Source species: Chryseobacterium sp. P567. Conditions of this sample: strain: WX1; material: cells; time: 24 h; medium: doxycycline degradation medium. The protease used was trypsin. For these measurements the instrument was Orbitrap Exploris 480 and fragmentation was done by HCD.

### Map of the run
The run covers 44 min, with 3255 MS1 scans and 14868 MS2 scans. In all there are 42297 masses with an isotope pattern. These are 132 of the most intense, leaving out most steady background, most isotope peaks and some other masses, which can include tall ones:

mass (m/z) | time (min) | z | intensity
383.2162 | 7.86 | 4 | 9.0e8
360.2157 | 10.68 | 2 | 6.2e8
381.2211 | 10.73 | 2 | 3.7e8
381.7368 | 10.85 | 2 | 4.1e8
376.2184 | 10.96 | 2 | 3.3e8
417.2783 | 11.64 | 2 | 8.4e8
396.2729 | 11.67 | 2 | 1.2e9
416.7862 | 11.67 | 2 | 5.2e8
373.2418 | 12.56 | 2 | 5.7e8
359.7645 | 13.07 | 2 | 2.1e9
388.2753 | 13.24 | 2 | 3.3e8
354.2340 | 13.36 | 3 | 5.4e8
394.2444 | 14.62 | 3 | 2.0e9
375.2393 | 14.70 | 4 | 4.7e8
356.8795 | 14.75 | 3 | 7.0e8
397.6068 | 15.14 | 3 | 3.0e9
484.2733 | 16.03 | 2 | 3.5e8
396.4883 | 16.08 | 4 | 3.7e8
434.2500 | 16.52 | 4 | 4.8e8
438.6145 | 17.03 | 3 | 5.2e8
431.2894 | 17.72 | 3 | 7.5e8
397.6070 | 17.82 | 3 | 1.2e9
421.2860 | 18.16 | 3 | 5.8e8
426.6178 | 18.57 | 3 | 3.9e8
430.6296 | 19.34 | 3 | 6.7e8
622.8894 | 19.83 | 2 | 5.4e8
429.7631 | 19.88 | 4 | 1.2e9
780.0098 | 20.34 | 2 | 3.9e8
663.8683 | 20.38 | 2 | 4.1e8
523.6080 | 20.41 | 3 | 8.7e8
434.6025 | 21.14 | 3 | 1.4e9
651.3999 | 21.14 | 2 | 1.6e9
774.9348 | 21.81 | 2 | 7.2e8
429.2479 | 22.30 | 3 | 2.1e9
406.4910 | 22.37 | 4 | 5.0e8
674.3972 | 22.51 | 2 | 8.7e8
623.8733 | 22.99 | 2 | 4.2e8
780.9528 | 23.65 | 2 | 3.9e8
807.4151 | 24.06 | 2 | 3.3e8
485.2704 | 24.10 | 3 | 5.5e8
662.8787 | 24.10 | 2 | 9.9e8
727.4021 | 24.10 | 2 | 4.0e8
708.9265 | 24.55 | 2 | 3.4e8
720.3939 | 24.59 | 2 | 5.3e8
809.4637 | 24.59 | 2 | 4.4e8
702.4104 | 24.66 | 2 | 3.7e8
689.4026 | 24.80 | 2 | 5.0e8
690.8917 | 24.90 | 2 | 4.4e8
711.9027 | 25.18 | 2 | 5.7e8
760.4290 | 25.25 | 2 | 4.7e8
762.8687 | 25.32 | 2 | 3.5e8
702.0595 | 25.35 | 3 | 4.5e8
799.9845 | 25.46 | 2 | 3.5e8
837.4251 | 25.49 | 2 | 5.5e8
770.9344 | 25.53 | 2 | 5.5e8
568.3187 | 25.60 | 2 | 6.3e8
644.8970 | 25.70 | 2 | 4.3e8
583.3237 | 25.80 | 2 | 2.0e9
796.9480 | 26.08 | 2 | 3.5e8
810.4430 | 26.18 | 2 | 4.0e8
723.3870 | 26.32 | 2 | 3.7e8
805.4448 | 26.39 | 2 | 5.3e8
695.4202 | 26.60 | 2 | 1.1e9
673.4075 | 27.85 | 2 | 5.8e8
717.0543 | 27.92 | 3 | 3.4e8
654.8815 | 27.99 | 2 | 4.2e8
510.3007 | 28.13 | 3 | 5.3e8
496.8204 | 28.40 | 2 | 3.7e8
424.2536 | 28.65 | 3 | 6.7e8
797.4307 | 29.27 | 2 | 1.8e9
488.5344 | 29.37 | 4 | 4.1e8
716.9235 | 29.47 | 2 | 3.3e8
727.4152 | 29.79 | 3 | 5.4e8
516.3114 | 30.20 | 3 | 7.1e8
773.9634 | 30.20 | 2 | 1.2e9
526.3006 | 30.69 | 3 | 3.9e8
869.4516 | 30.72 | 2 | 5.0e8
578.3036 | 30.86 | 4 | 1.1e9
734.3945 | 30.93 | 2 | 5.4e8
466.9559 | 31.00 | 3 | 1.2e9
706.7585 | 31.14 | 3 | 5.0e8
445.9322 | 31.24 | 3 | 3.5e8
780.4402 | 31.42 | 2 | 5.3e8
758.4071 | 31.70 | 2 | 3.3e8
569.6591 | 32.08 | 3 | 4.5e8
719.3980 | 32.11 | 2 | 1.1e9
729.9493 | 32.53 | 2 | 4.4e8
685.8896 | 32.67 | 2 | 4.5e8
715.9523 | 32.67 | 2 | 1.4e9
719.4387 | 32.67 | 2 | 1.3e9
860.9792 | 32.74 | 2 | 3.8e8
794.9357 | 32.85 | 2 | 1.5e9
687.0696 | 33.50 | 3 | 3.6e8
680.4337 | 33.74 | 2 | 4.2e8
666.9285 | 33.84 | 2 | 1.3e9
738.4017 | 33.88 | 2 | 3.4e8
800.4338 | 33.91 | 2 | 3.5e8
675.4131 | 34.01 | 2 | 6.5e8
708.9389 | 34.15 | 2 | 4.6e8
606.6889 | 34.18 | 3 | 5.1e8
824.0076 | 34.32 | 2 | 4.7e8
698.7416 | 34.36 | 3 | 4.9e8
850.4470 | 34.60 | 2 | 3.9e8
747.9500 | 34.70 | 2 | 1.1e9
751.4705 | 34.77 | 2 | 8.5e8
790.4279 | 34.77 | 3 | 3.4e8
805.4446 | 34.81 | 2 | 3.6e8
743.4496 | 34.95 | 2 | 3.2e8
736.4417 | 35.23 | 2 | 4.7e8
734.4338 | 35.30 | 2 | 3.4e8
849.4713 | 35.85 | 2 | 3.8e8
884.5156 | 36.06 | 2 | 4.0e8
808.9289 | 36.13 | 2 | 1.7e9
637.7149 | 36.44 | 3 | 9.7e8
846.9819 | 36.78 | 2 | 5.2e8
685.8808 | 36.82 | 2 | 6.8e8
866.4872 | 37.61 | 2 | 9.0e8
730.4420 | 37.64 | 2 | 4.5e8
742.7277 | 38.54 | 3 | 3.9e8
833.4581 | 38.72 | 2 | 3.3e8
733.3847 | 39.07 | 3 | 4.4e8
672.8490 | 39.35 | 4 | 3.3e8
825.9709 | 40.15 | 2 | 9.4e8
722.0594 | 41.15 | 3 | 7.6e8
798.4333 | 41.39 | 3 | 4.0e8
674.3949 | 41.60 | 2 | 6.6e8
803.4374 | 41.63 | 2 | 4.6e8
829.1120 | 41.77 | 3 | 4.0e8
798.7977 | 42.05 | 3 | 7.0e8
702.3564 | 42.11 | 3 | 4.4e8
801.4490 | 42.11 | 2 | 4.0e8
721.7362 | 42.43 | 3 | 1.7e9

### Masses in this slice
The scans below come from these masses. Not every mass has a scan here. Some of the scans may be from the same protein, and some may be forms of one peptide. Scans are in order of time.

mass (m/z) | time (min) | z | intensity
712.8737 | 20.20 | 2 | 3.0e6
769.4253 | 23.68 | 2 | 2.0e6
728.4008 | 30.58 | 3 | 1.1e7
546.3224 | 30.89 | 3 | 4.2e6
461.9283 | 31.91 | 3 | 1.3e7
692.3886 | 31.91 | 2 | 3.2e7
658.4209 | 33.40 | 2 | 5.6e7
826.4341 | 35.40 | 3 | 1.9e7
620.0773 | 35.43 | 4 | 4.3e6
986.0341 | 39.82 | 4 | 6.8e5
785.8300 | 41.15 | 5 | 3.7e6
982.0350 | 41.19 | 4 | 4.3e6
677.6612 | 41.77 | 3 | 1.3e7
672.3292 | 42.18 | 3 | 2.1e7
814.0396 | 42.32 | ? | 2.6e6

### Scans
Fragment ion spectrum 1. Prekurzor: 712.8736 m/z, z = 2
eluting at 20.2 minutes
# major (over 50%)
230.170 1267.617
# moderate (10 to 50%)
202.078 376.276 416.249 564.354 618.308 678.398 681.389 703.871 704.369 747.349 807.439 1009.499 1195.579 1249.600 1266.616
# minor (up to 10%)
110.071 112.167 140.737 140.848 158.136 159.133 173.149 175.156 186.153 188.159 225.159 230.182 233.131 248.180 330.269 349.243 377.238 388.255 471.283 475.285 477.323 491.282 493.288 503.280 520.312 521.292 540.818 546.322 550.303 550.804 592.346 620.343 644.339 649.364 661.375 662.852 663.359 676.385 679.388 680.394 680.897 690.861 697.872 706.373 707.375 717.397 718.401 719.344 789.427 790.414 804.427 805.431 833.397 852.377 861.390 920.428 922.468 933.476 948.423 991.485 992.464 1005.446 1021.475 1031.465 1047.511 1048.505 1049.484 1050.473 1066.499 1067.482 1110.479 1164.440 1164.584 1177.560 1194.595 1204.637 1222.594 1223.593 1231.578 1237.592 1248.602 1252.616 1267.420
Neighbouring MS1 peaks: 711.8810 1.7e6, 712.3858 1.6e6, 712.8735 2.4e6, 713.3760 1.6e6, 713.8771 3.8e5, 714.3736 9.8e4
Assignment: [TMT6plex]-WSDENSTK[TMT6plex]
Est. probability: 99%
Protein: T9SS type A sorting domain-containing protein (EU348_10070, A0A411DMB6, Chryseobacterium indologenes)
Fragment assignments: tag ion (230.170); y1 (376.276); a1 (388.255); b1 (416.249); a2 (475.285); y2 (477.323); b2 (503.280); y3 (564.354); b3 (618.308); y4-NH3 (661.375); y4 (678.398); prec-H2O++ (703.871); prec-H2O++ isotope (704.369); b4 (747.349); y5-H2O (789.427); y5-NH3 (790.414); y5 (807.439); a5 (833.397); b5 (861.390); a6 (920.428); y6 (922.468); b6 (948.423); y7-H2O (991.485); y7-NH3 (992.464); y7 (1009.499); b7-H2O (1031.465)

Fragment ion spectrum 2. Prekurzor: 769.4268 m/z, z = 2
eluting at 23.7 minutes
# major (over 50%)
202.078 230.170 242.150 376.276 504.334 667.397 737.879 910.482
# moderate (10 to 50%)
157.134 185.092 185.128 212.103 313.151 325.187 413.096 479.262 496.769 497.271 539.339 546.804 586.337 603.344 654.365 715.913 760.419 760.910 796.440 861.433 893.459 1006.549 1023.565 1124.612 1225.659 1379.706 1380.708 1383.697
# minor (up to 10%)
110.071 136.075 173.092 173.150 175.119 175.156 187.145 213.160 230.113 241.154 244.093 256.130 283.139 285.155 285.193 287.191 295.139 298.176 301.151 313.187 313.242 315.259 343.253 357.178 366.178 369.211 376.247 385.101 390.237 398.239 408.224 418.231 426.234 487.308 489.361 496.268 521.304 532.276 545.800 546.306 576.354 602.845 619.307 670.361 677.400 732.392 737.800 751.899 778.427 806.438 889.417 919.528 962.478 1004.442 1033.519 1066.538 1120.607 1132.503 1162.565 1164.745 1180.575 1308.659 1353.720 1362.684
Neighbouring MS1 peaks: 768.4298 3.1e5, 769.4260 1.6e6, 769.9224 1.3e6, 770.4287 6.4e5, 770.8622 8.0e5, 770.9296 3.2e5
Assignment: AIGATTLNEYQK[TMT6plex]
Est. probability: 99%
Protein: Chaperone protein ClpB (clpB, A0A411DSM7, Chryseobacterium indologenes)
Fragment assignments: imm(Y) (136.075); a2 (157.134); internal AT (173.092); b2 (185.128); internal GAT-H2O (212.103); internal GAT (230.113); tag ion (230.170); b3 (242.150); internal NE (244.093); a4 (285.193); b4 (313.187); internal LNE (357.178); y1 (376.276); y2-NH3 (487.308); b6-H2O (497.271); y2 (504.334); y3 (667.397); prec-H2O++ (760.419); prec-NH3++ (760.910); y4-H2O (778.427); y4 (796.440); y5-NH3 (893.459); y5 (910.482); y6-NH3 (1006.549); y6 (1023.565); y7 (1124.612); b11 (1162.565); y8 (1225.659); y10 (1353.720)

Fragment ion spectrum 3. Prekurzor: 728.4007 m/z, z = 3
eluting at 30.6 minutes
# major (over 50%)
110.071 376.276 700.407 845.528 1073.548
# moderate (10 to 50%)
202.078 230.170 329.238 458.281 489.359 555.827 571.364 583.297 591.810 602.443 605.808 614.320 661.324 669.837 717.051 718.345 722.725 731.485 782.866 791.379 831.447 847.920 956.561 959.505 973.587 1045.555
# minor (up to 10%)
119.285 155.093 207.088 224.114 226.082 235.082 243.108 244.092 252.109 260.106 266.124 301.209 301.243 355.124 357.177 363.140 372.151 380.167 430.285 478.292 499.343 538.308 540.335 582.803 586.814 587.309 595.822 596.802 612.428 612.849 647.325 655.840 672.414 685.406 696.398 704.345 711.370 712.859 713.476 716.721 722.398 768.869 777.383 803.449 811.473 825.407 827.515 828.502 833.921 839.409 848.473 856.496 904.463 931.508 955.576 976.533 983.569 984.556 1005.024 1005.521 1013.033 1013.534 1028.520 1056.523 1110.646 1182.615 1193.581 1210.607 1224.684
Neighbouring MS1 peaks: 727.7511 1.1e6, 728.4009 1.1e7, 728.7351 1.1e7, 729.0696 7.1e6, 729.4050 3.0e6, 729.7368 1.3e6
Assignment: [TMT6plex]-VELEMQNHQNELIK[TMT6plex]
Est. probability: 99%
Protein: Chaperone protein ClpB (clpB, A0A411DSM7, Chryseobacterium indologenes)
Fragment assignments: imm(H) (110.071); internal NH-CO (224.114); internal NE-H2O (226.082); tag ion (230.170); internal QN (243.108); internal NE (244.092); internal NH (252.109); internal MQ (260.106); internal HQ (266.124); a1 (301.243); b1 (329.238); internal NEL (357.177); internal QNE (372.151); y1 (376.276); internal QNH (380.167); a2 (430.285); b2 (458.281); y6-H2O++ (478.292); y2 (489.359); y7++ (555.827); b3 (571.364); b8-H2O++ (596.802); y3 (602.443); b8++ (605.808); y8++ (612.849); b9-NH3++ (661.324); b9++ (669.837); a4 (672.414); b4 (700.407); y4-H2O (713.476); b10-NH3++ (718.345); prec-H2O+++ (722.398); prec-NH3+++ (722.725); y4 (731.485); b11-NH3++ (782.866); b11++ (791.379); a5 (803.449); y5-H2O (827.515); y5-NH3 (828.502); b5 (831.447); b12-NH3++ (839.409); y5 (845.528); b12++ (847.920); b13++ (904.463); a6 (931.508); y6-H2O (955.576); y6-NH3 (956.561); b6 (959.505); y6 (973.587); a7 (1045.555); b7-NH3 (1056.523); b7 (1073.548); y7 (1110.646); a8 (1182.615); b8-NH3 (1193.581); b8 (1210.607); y8 (1224.684)

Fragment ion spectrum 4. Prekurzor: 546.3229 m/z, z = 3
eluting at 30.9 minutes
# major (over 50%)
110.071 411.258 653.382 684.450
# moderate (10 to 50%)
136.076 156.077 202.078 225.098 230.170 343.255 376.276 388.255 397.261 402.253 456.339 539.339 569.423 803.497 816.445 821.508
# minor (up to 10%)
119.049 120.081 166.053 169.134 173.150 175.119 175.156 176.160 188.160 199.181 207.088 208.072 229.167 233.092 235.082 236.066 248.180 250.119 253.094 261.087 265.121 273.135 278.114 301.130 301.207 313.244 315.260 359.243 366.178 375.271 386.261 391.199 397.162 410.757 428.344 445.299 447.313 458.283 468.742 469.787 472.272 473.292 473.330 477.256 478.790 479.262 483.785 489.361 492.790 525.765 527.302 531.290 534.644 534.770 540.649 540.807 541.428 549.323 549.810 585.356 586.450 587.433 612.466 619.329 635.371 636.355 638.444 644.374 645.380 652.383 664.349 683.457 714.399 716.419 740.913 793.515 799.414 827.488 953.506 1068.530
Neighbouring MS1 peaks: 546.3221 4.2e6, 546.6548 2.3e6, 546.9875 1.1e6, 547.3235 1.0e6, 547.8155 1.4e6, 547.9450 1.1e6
Assignment: [TMT6plex]-ILLN[Deamidated]HYNYK[TMT6plex]
Est. probability: 45%
Runners-up: [TMT6plex]-ILIN[Deamidated]HYNYK[TMT6plex], 45%
The I/L forms fit the peaks equally well.
Protein: AAA family ATPase (EU348_05970, A0A411DK85, Chryseobacterium indologenes)
Fragment assignments (first sequence): imm(H) (110.071); imm(Y) (136.076); internal N[Deamidated]H-CO (225.098); tag ion (230.170); internal YN-CO (250.119); internal N[Deamidated]H (253.094); internal HY-CO (273.135); internal YN (278.114); internal HY (301.130); a1 (315.260); b1 (343.255); internal LN[Deamidated]H (366.178); y1 (376.276); b5-H2O++ (402.253); b5++ (411.258); a2 (428.344); b2 (456.339); y5-NH3++ (468.742); y5++ (477.256); internal LLN[Deamidated]H (479.262); b6-H2O++ (483.785); b6++ (492.790); y6++ (534.770); y2 (539.339); prec-NH3+++ (540.649); b7-H2O++ (540.807); a3 (541.428); b7++ (549.810); b3 (569.423); y3-H2O (635.371); y3-NH3 (636.355); y3 (653.382); b4 (684.450); a5 (793.515); y4-NH3 (799.414); b5-H2O (803.497); y4 (816.445); b5 (821.508); y5 (953.506); y6 (1068.530)

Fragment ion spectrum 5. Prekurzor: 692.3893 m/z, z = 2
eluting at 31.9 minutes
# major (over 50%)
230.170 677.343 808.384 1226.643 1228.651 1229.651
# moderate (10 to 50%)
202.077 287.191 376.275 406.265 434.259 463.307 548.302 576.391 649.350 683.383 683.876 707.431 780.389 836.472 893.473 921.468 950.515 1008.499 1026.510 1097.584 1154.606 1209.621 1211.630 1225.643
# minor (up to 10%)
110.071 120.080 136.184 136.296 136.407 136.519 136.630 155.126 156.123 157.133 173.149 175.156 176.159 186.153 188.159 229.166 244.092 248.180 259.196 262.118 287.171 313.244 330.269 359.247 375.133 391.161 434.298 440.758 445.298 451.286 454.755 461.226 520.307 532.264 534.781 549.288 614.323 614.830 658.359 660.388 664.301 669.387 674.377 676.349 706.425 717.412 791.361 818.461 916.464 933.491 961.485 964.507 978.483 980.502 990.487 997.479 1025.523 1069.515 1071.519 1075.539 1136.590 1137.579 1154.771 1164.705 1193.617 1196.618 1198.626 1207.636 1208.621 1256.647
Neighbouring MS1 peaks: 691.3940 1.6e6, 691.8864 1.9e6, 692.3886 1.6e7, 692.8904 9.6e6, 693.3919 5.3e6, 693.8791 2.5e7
Assignment: [TMT6plex]-GFNEMLSK[TMT6plex]
Est. probability: 99%
Protein: Chaperone protein ClpB (clpB, A0A411DSM7, Chryseobacterium indologenes)
Fragment assignments: imm(F) (120.080); tag ion (230.170); internal NE (244.092); a1 (259.196); internal FN (262.118); b1 (287.191); y1-NH3 (359.247); internal NEM (375.133); y1 (376.275); internal FNE (391.161); a2 (406.265); b2 (434.259); y2-H2O (445.298); y2 (463.307); a3 (520.307); b3 (548.302); y3 (576.391); a4 (649.350); b4 (677.343); prec-H2O++ (683.383); prec-NH3++ (683.876); y4 (707.431); a5 (780.389); b5-NH3 (791.361); b5 (808.384); y5-H2O (818.461); y5 (836.472); a6 (893.473); b6 (921.468); y6-NH3 (933.491); y6 (950.515); a7 (980.502); b7-H2O (990.487); b7 (1008.499); y7 (1097.584)

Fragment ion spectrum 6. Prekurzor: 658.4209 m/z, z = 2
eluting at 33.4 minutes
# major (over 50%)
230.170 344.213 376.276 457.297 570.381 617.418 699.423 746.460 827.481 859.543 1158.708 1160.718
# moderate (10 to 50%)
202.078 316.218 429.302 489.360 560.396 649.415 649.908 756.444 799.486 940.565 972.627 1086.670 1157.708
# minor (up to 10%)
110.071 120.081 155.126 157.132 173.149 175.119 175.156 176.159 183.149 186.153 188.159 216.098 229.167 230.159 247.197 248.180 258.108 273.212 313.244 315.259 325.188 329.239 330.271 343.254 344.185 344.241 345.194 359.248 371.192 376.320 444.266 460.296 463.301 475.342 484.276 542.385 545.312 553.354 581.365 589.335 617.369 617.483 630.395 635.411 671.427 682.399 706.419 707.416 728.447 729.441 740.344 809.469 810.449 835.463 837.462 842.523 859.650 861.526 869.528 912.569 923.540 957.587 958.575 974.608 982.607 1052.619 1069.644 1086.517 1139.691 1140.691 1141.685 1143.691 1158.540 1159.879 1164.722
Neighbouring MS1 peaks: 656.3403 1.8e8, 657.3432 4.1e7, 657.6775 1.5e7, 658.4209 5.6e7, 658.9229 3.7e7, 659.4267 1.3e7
Assignment: [TMT6plex]-NLLEGAIK[TMT6plex]
Est. probability: 95%
Protein: Chaperone protein ClpB (clpB, A0A411DSM7, Chryseobacterium indologenes)
Fragment assignments: tag ion (230.170); internal EGA (258.108); a1 (316.218); b1 (344.213); y1-NH3 (359.248); internal LEGA (371.192); y1 (376.276); a2 (429.302); b2 (457.297); y2 (489.360); a3 (542.385); b3-NH3 (553.354); y3 (560.396); b3 (570.381); y4 (617.418); prec-H2O++ (649.415); prec-NH3++ (649.908); a4 (671.427); b4-NH3 (682.399); b4 (699.423); y5-H2O (728.447); y5-NH3 (729.441); y5 (746.460); b5 (756.444); a6 (799.486); b6-H2O (809.469); b6-NH3 (810.449); b6 (827.481); y6-NH3 (842.523); y6 (859.543); a7 (912.569); b7-NH3 (923.540); b7 (940.565); y7 (972.627)

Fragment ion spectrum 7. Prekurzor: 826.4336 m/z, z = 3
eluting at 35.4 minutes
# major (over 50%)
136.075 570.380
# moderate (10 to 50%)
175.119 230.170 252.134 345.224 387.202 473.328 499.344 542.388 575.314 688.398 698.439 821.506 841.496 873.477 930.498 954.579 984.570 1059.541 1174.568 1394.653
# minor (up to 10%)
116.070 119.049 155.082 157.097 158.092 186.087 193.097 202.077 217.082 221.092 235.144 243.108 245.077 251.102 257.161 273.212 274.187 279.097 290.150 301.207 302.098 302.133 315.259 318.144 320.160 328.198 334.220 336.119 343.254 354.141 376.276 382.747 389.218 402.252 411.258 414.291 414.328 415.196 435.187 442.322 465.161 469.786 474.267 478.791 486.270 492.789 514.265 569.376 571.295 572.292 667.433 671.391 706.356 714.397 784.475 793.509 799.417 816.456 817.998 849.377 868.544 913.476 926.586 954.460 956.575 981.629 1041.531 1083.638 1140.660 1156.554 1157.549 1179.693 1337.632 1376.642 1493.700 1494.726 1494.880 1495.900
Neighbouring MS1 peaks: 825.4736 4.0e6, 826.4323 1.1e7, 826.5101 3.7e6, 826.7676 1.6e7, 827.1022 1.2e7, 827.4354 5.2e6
Assignment: [TMT6plex]-LVGAPPGYVGYDEGGQLTEAVR
Est. probability: 99%
Protein: Chaperone protein ClpB (clpB, A0A411DSM7, Chryseobacterium indologenes)
Fragment assignments: imm(Y) (136.075); internal PG (155.082); internal VG (157.097); y1-NH3 (158.092); y1 (175.119); internal GQ (186.087); internal GY-CO (193.097); internal DE-CO (217.082); internal GY (221.092); tag ion (230.170); internal GGQ (243.108); internal DE (245.077); internal YD-CO (251.102); internal PPG (252.134); y2-NH3 (257.161); y2 (274.187); internal YD (279.097); internal DEG (302.098); internal TEA (302.133); a1 (315.259); internal PGY (318.144); internal GYV (320.160); y3-NH3 (328.198); internal GYD (336.119); b1 (343.254); y3 (345.224); a2 (414.328); internal PPGY (415.196); internal VGYD (435.187); b2 (442.322); internal GYDE (465.161); y4 (474.267); b3 (499.344); internal PPGYV (514.265); a4 (542.388); b4 (570.380); y5 (575.314); b5 (667.433); y6 (688.398); a7 (793.509); y7 (816.456); b7 (821.506); y8 (873.477); y9-NH3 (913.476); y9 (930.498); y18++ (954.460); a8 (956.575); b8 (984.570); y10-H2O (1041.531); y10 (1059.541); b9 (1083.638); b10 (1140.660); y11-H2O (1156.554); y11-NH3 (1157.549); y11 (1174.568); y12 (1337.632); y13-H2O (1376.642); y13 (1394.653)

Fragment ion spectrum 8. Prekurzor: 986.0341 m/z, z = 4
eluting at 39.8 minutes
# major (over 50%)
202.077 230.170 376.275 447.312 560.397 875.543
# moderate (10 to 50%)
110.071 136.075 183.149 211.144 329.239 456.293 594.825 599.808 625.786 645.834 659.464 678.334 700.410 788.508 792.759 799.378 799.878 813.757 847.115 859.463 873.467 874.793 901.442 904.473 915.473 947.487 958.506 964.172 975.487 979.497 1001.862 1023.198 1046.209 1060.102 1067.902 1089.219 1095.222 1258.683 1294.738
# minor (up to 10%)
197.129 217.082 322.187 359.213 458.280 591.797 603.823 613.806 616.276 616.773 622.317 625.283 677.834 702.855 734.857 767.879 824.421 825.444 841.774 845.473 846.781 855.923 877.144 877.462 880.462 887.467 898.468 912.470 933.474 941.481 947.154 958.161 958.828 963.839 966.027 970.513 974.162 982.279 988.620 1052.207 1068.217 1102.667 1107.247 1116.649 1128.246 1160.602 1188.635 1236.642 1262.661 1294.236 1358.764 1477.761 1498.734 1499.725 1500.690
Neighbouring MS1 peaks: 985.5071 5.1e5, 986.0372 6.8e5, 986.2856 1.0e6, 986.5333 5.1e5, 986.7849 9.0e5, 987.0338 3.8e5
Against scan 3, this peptide measures about 1757.93 Da heavier. Shared peaks include that scan's b1, b2, b4 and y1.
Assignment: [TMT6plex]-VELEM[Oxidation]QNHQNELIK[TMT6plex]EEVTAENISEVIAK[TMT6plex]
Est. probability: 99%
Protein: Chaperone protein ClpB (clpB, A0A411DSM7, Chryseobacterium indologenes)
Fragment assignments: imm(H) (110.071); tag ion (230.170); b1 (329.239); y1 (376.275); y2 (447.312); b2 (458.280); y3 (560.397); b8++ (613.806); y4 (659.464); b9++ (677.834); b9++ isotope (678.334); b4 (700.410); b10++ (734.857); y5 (788.508); b11++ (799.378); b11++ isotope (799.878); b16+++ (813.757); b17+++ (846.781); b17+++ isotope (847.115); b12++ (855.923); y6 (875.543); b18+++ (880.462); b13++ (912.470); b20+++ (947.154); b20+++ isotope (947.487); y7 (988.620); y8 (1102.667); y19++ (1294.236); y19++ isotope (1294.738)

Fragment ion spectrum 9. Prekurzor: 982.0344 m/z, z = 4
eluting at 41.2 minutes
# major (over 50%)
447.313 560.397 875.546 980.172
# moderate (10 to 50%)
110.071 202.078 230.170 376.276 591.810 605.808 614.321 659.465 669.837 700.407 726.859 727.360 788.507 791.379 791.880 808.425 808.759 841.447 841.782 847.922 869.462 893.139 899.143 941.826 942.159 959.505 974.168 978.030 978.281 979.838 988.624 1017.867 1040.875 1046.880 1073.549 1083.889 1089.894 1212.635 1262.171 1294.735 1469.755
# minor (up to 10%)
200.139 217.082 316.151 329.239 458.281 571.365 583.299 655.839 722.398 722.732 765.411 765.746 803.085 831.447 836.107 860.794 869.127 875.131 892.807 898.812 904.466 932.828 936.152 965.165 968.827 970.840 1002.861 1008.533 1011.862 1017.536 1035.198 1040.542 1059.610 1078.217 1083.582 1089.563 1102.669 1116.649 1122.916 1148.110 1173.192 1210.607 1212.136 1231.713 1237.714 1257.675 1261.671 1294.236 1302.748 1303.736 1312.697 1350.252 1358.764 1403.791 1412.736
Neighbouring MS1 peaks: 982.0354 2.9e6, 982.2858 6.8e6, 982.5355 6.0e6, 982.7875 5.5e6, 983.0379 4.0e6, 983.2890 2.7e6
Against scan 8, this peptide measures about 16.00 Da lighter. The peaks in common include that scan's y2, y3, y4, y5, y6, y7, y8 and y19++. Moved by the same mass, divided by the ion's charge: scan 8's b8++ to 605.808, b9++ to 669.837, b10++ to 726.859, b11++ to 791.379, b12++ to 847.922.
Assignment: [TMT6plex]-VELEMQNHQNELIK[TMT6plex]EEVTAENISEVIAK[TMT6plex]
Est. probability: 99%
Protein: Chaperone protein ClpB (clpB, A0A411DSM7, Chryseobacterium indologenes)
Fragment assignments: imm(H) (110.071); internal SE (217.082); tag ion (230.170); internal SEV (316.151); b1 (329.239); y1 (376.276); y2 (447.313); b2 (458.281); y3 (560.397); b3 (571.365); b8++ (605.808); y4 (659.465); b9++ (669.837); b4 (700.407); b14+++ (722.398); b14+++ isotope (722.732); b10++ (726.859); b10++ isotope (727.360); b15+++ (765.411); b15+++ isotope (765.746); y5 (788.507); b11++ (791.379); b11++ isotope (791.880); b16+++ (808.425); b16+++ isotope (808.759); b5 (831.447); b17+++ (841.447); b17+++ isotope (841.782); b12++ (847.922); b18+++ (875.131); y6 (875.546); b19+++ (898.812); b13++ (904.466); b20+++ (941.826); b20+++ isotope (942.159); b6 (959.505); b21+++ (979.838); b21+++ isotope (980.172); y7 (988.624); b22+++ (1017.536); b22+++ isotope (1017.867); y15++ (1059.610); b7 (1073.549); b24+++ (1089.563); y8 (1102.669); b8 (1210.607); b16++ (1212.136); b16++ isotope (1212.635); y9 (1231.713); b17++ (1261.671); b17++ isotope (1262.171); y19++ (1294.236); y19++ isotope (1294.735); y10 (1302.748); y11 (1403.791)

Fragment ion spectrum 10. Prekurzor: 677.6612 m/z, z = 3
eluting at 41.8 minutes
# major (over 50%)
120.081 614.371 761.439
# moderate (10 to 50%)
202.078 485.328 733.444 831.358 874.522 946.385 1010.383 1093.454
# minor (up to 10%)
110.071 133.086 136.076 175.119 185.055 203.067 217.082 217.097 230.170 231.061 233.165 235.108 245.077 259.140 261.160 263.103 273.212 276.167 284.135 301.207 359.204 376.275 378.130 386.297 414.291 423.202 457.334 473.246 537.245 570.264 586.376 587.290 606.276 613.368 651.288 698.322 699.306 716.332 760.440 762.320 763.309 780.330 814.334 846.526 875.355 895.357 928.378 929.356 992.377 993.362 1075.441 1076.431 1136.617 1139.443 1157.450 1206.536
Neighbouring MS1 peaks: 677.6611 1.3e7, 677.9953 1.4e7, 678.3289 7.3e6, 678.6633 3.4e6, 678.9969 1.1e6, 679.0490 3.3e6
Assignment: [TMT6plex]-ALAEFLFDDENNM[Oxidation]TR
Est. probability: 99%
Protein: Chaperone protein ClpB (clpB, A0A411DSM7, Chryseobacterium indologenes)
Fragment assignments: imm(F) (120.081); y1 (175.119); internal DD-CO (203.067); internal DE-CO (217.082); tag ion (230.170); internal DD (231.061); internal FL-CO (233.165); internal FD-CO (235.108); internal DE (245.077); y2-NH3 (259.140); internal FL (261.160); internal FD (263.103); a1 (273.212); y2 (276.167); b1 (301.207); y3-CH4SO (359.204); internal FDD (378.130); a2 (386.297); b2 (414.291); y3 (423.202); a3 (457.334); y4-CH4SO (473.246); b3 (485.328); y4 (537.245); a4 (586.376); y5-CH4SO (587.290); b4 (614.371); y5 (651.288); y6-CH4SO (716.332); a5 (733.444); b5 (761.439); y6-H2O (762.320); y6-NH3 (763.309); y6 (780.330); y7-CH4SO (831.358); a6 (846.526); b6 (874.522); y7 (895.357); y8-CH4SO (946.385); y8-H2O (992.377); y8-NH3 (993.362); y8 (1010.383); y9-CH4SO (1093.454); b8 (1136.617); y9-H2O (1139.443); y9 (1157.450); y10-CH4SO (1206.536)

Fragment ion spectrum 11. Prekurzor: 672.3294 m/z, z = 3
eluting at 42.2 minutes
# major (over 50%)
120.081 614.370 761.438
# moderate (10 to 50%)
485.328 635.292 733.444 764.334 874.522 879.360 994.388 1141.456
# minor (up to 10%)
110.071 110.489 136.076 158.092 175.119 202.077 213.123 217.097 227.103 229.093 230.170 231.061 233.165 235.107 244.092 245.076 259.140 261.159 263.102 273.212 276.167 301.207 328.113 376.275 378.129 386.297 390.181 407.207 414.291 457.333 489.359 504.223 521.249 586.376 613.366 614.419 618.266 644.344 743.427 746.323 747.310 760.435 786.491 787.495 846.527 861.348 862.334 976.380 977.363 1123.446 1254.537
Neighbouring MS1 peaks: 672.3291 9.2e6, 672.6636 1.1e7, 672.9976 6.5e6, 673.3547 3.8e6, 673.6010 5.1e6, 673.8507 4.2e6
Relative to scan 10, this peptide measures about 16.00 Da lighter. The peaks in common include scan 10's b1, b2, b3, b4, b5, b6, y1 and y2. Shifted by that mass: scan 10's y3 to 407.207, y4 to 521.249, y5 to 635.292, y6 to 764.334, y7 to 879.360.
Assignment: [TMT6plex]-ALAEFLFDDENNMTR
Est. probability: 99%
Protein: Chaperone protein ClpB (clpB, A0A411DSM7, Chryseobacterium indologenes)
Fragment assignments: imm(F) (120.081); y1-NH3 (158.092); y1 (175.119); internal NN (229.093); tag ion (230.170); internal DD (231.061); internal FL-CO (233.165); internal FD-CO (235.107); internal EN (244.092); internal DE (245.076); y2-NH3 (259.140); internal FL (261.159); internal FD (263.102); a1 (273.212); y2 (276.167); b1 (301.207); internal FDD (378.129); a2 (386.297); y3-NH3 (390.181); y3 (407.207); b2 (414.291); a3 (457.333); b3 (485.328); y4-NH3 (504.223); y4 (521.249); a4 (586.376); b4 (614.370); y5-NH3 (618.266); y5 (635.292); a5 (733.444); b5-H2O (743.427); y6-H2O (746.323); y6-NH3 (747.310); b5 (761.438); y6 (764.334); a6 (846.527); y7-H2O (861.348); y7-NH3 (862.334); b6 (874.522); y7 (879.360); y8-H2O (976.380); y8-NH3 (977.363); y8 (994.388); y9-H2O (1123.446); y9 (1141.456); y10 (1254.537)

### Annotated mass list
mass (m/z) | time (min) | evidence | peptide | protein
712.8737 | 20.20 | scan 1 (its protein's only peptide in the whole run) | [TMT6plex]-WSDENSTK[TMT6plex] | T9SS type A sorting domain-containing protein (A0A411DMB6) (rests on one peptide)
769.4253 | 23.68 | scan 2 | AIGATTLNEYQK[TMT6plex] | clpB
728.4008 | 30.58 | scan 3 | [TMT6plex]-VELEMQNHQNELIK[TMT6plex] | clpB
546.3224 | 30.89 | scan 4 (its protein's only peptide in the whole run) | [TMT6plex]-ILLN[Deamidated]HYNYK[TMT6plex] (I or L uncertain) | AAA family ATPase (A0A411DK85) (rests on one peptide)
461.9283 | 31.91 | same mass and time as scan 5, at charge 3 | [TMT6plex]-GFNEMLSK[TMT6plex] | clpB
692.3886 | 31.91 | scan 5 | [TMT6plex]-GFNEMLSK[TMT6plex] | clpB
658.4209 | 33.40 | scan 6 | [TMT6plex]-NLLEGAIK[TMT6plex] | clpB
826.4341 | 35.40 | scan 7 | [TMT6plex]-LVGAPPGYVGYDEGGQLTEAVR | clpB
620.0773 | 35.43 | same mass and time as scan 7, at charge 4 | [TMT6plex]-LVGAPPGYVGYDEGGQLTEAVR | clpB
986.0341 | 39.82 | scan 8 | [TMT6plex]-VELEM[Oxidation]QNHQNELIK[TMT6plex]EEVTAENISEVIAK[TMT6plex] | clpB
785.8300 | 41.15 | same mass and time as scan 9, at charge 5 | [TMT6plex]-VELEMQNHQNELIK[TMT6plex]EEVTAENISEVIAK[TMT6plex] | clpB
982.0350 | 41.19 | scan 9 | [TMT6plex]-VELEMQNHQNELIK[TMT6plex]EEVTAENISEVIAK[TMT6plex] | clpB
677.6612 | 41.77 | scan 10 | [TMT6plex]-ALAEFLFDDENNM[Oxidation]TR | clpB
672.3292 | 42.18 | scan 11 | [TMT6plex]-ALAEFLFDDENNMTR | clpB
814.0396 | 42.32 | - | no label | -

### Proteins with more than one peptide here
- Scans 2, 3, 5, 6, 7, 8, 9, 10 and 11: 7 peptides of Chaperone protein ClpB (clpB, A0A411DSM7, Chryseobacterium indologenes). These scans cover residues 132-139, 308-319, 511-538, 613-627, 642-663 and 784-791 of its 863 residues.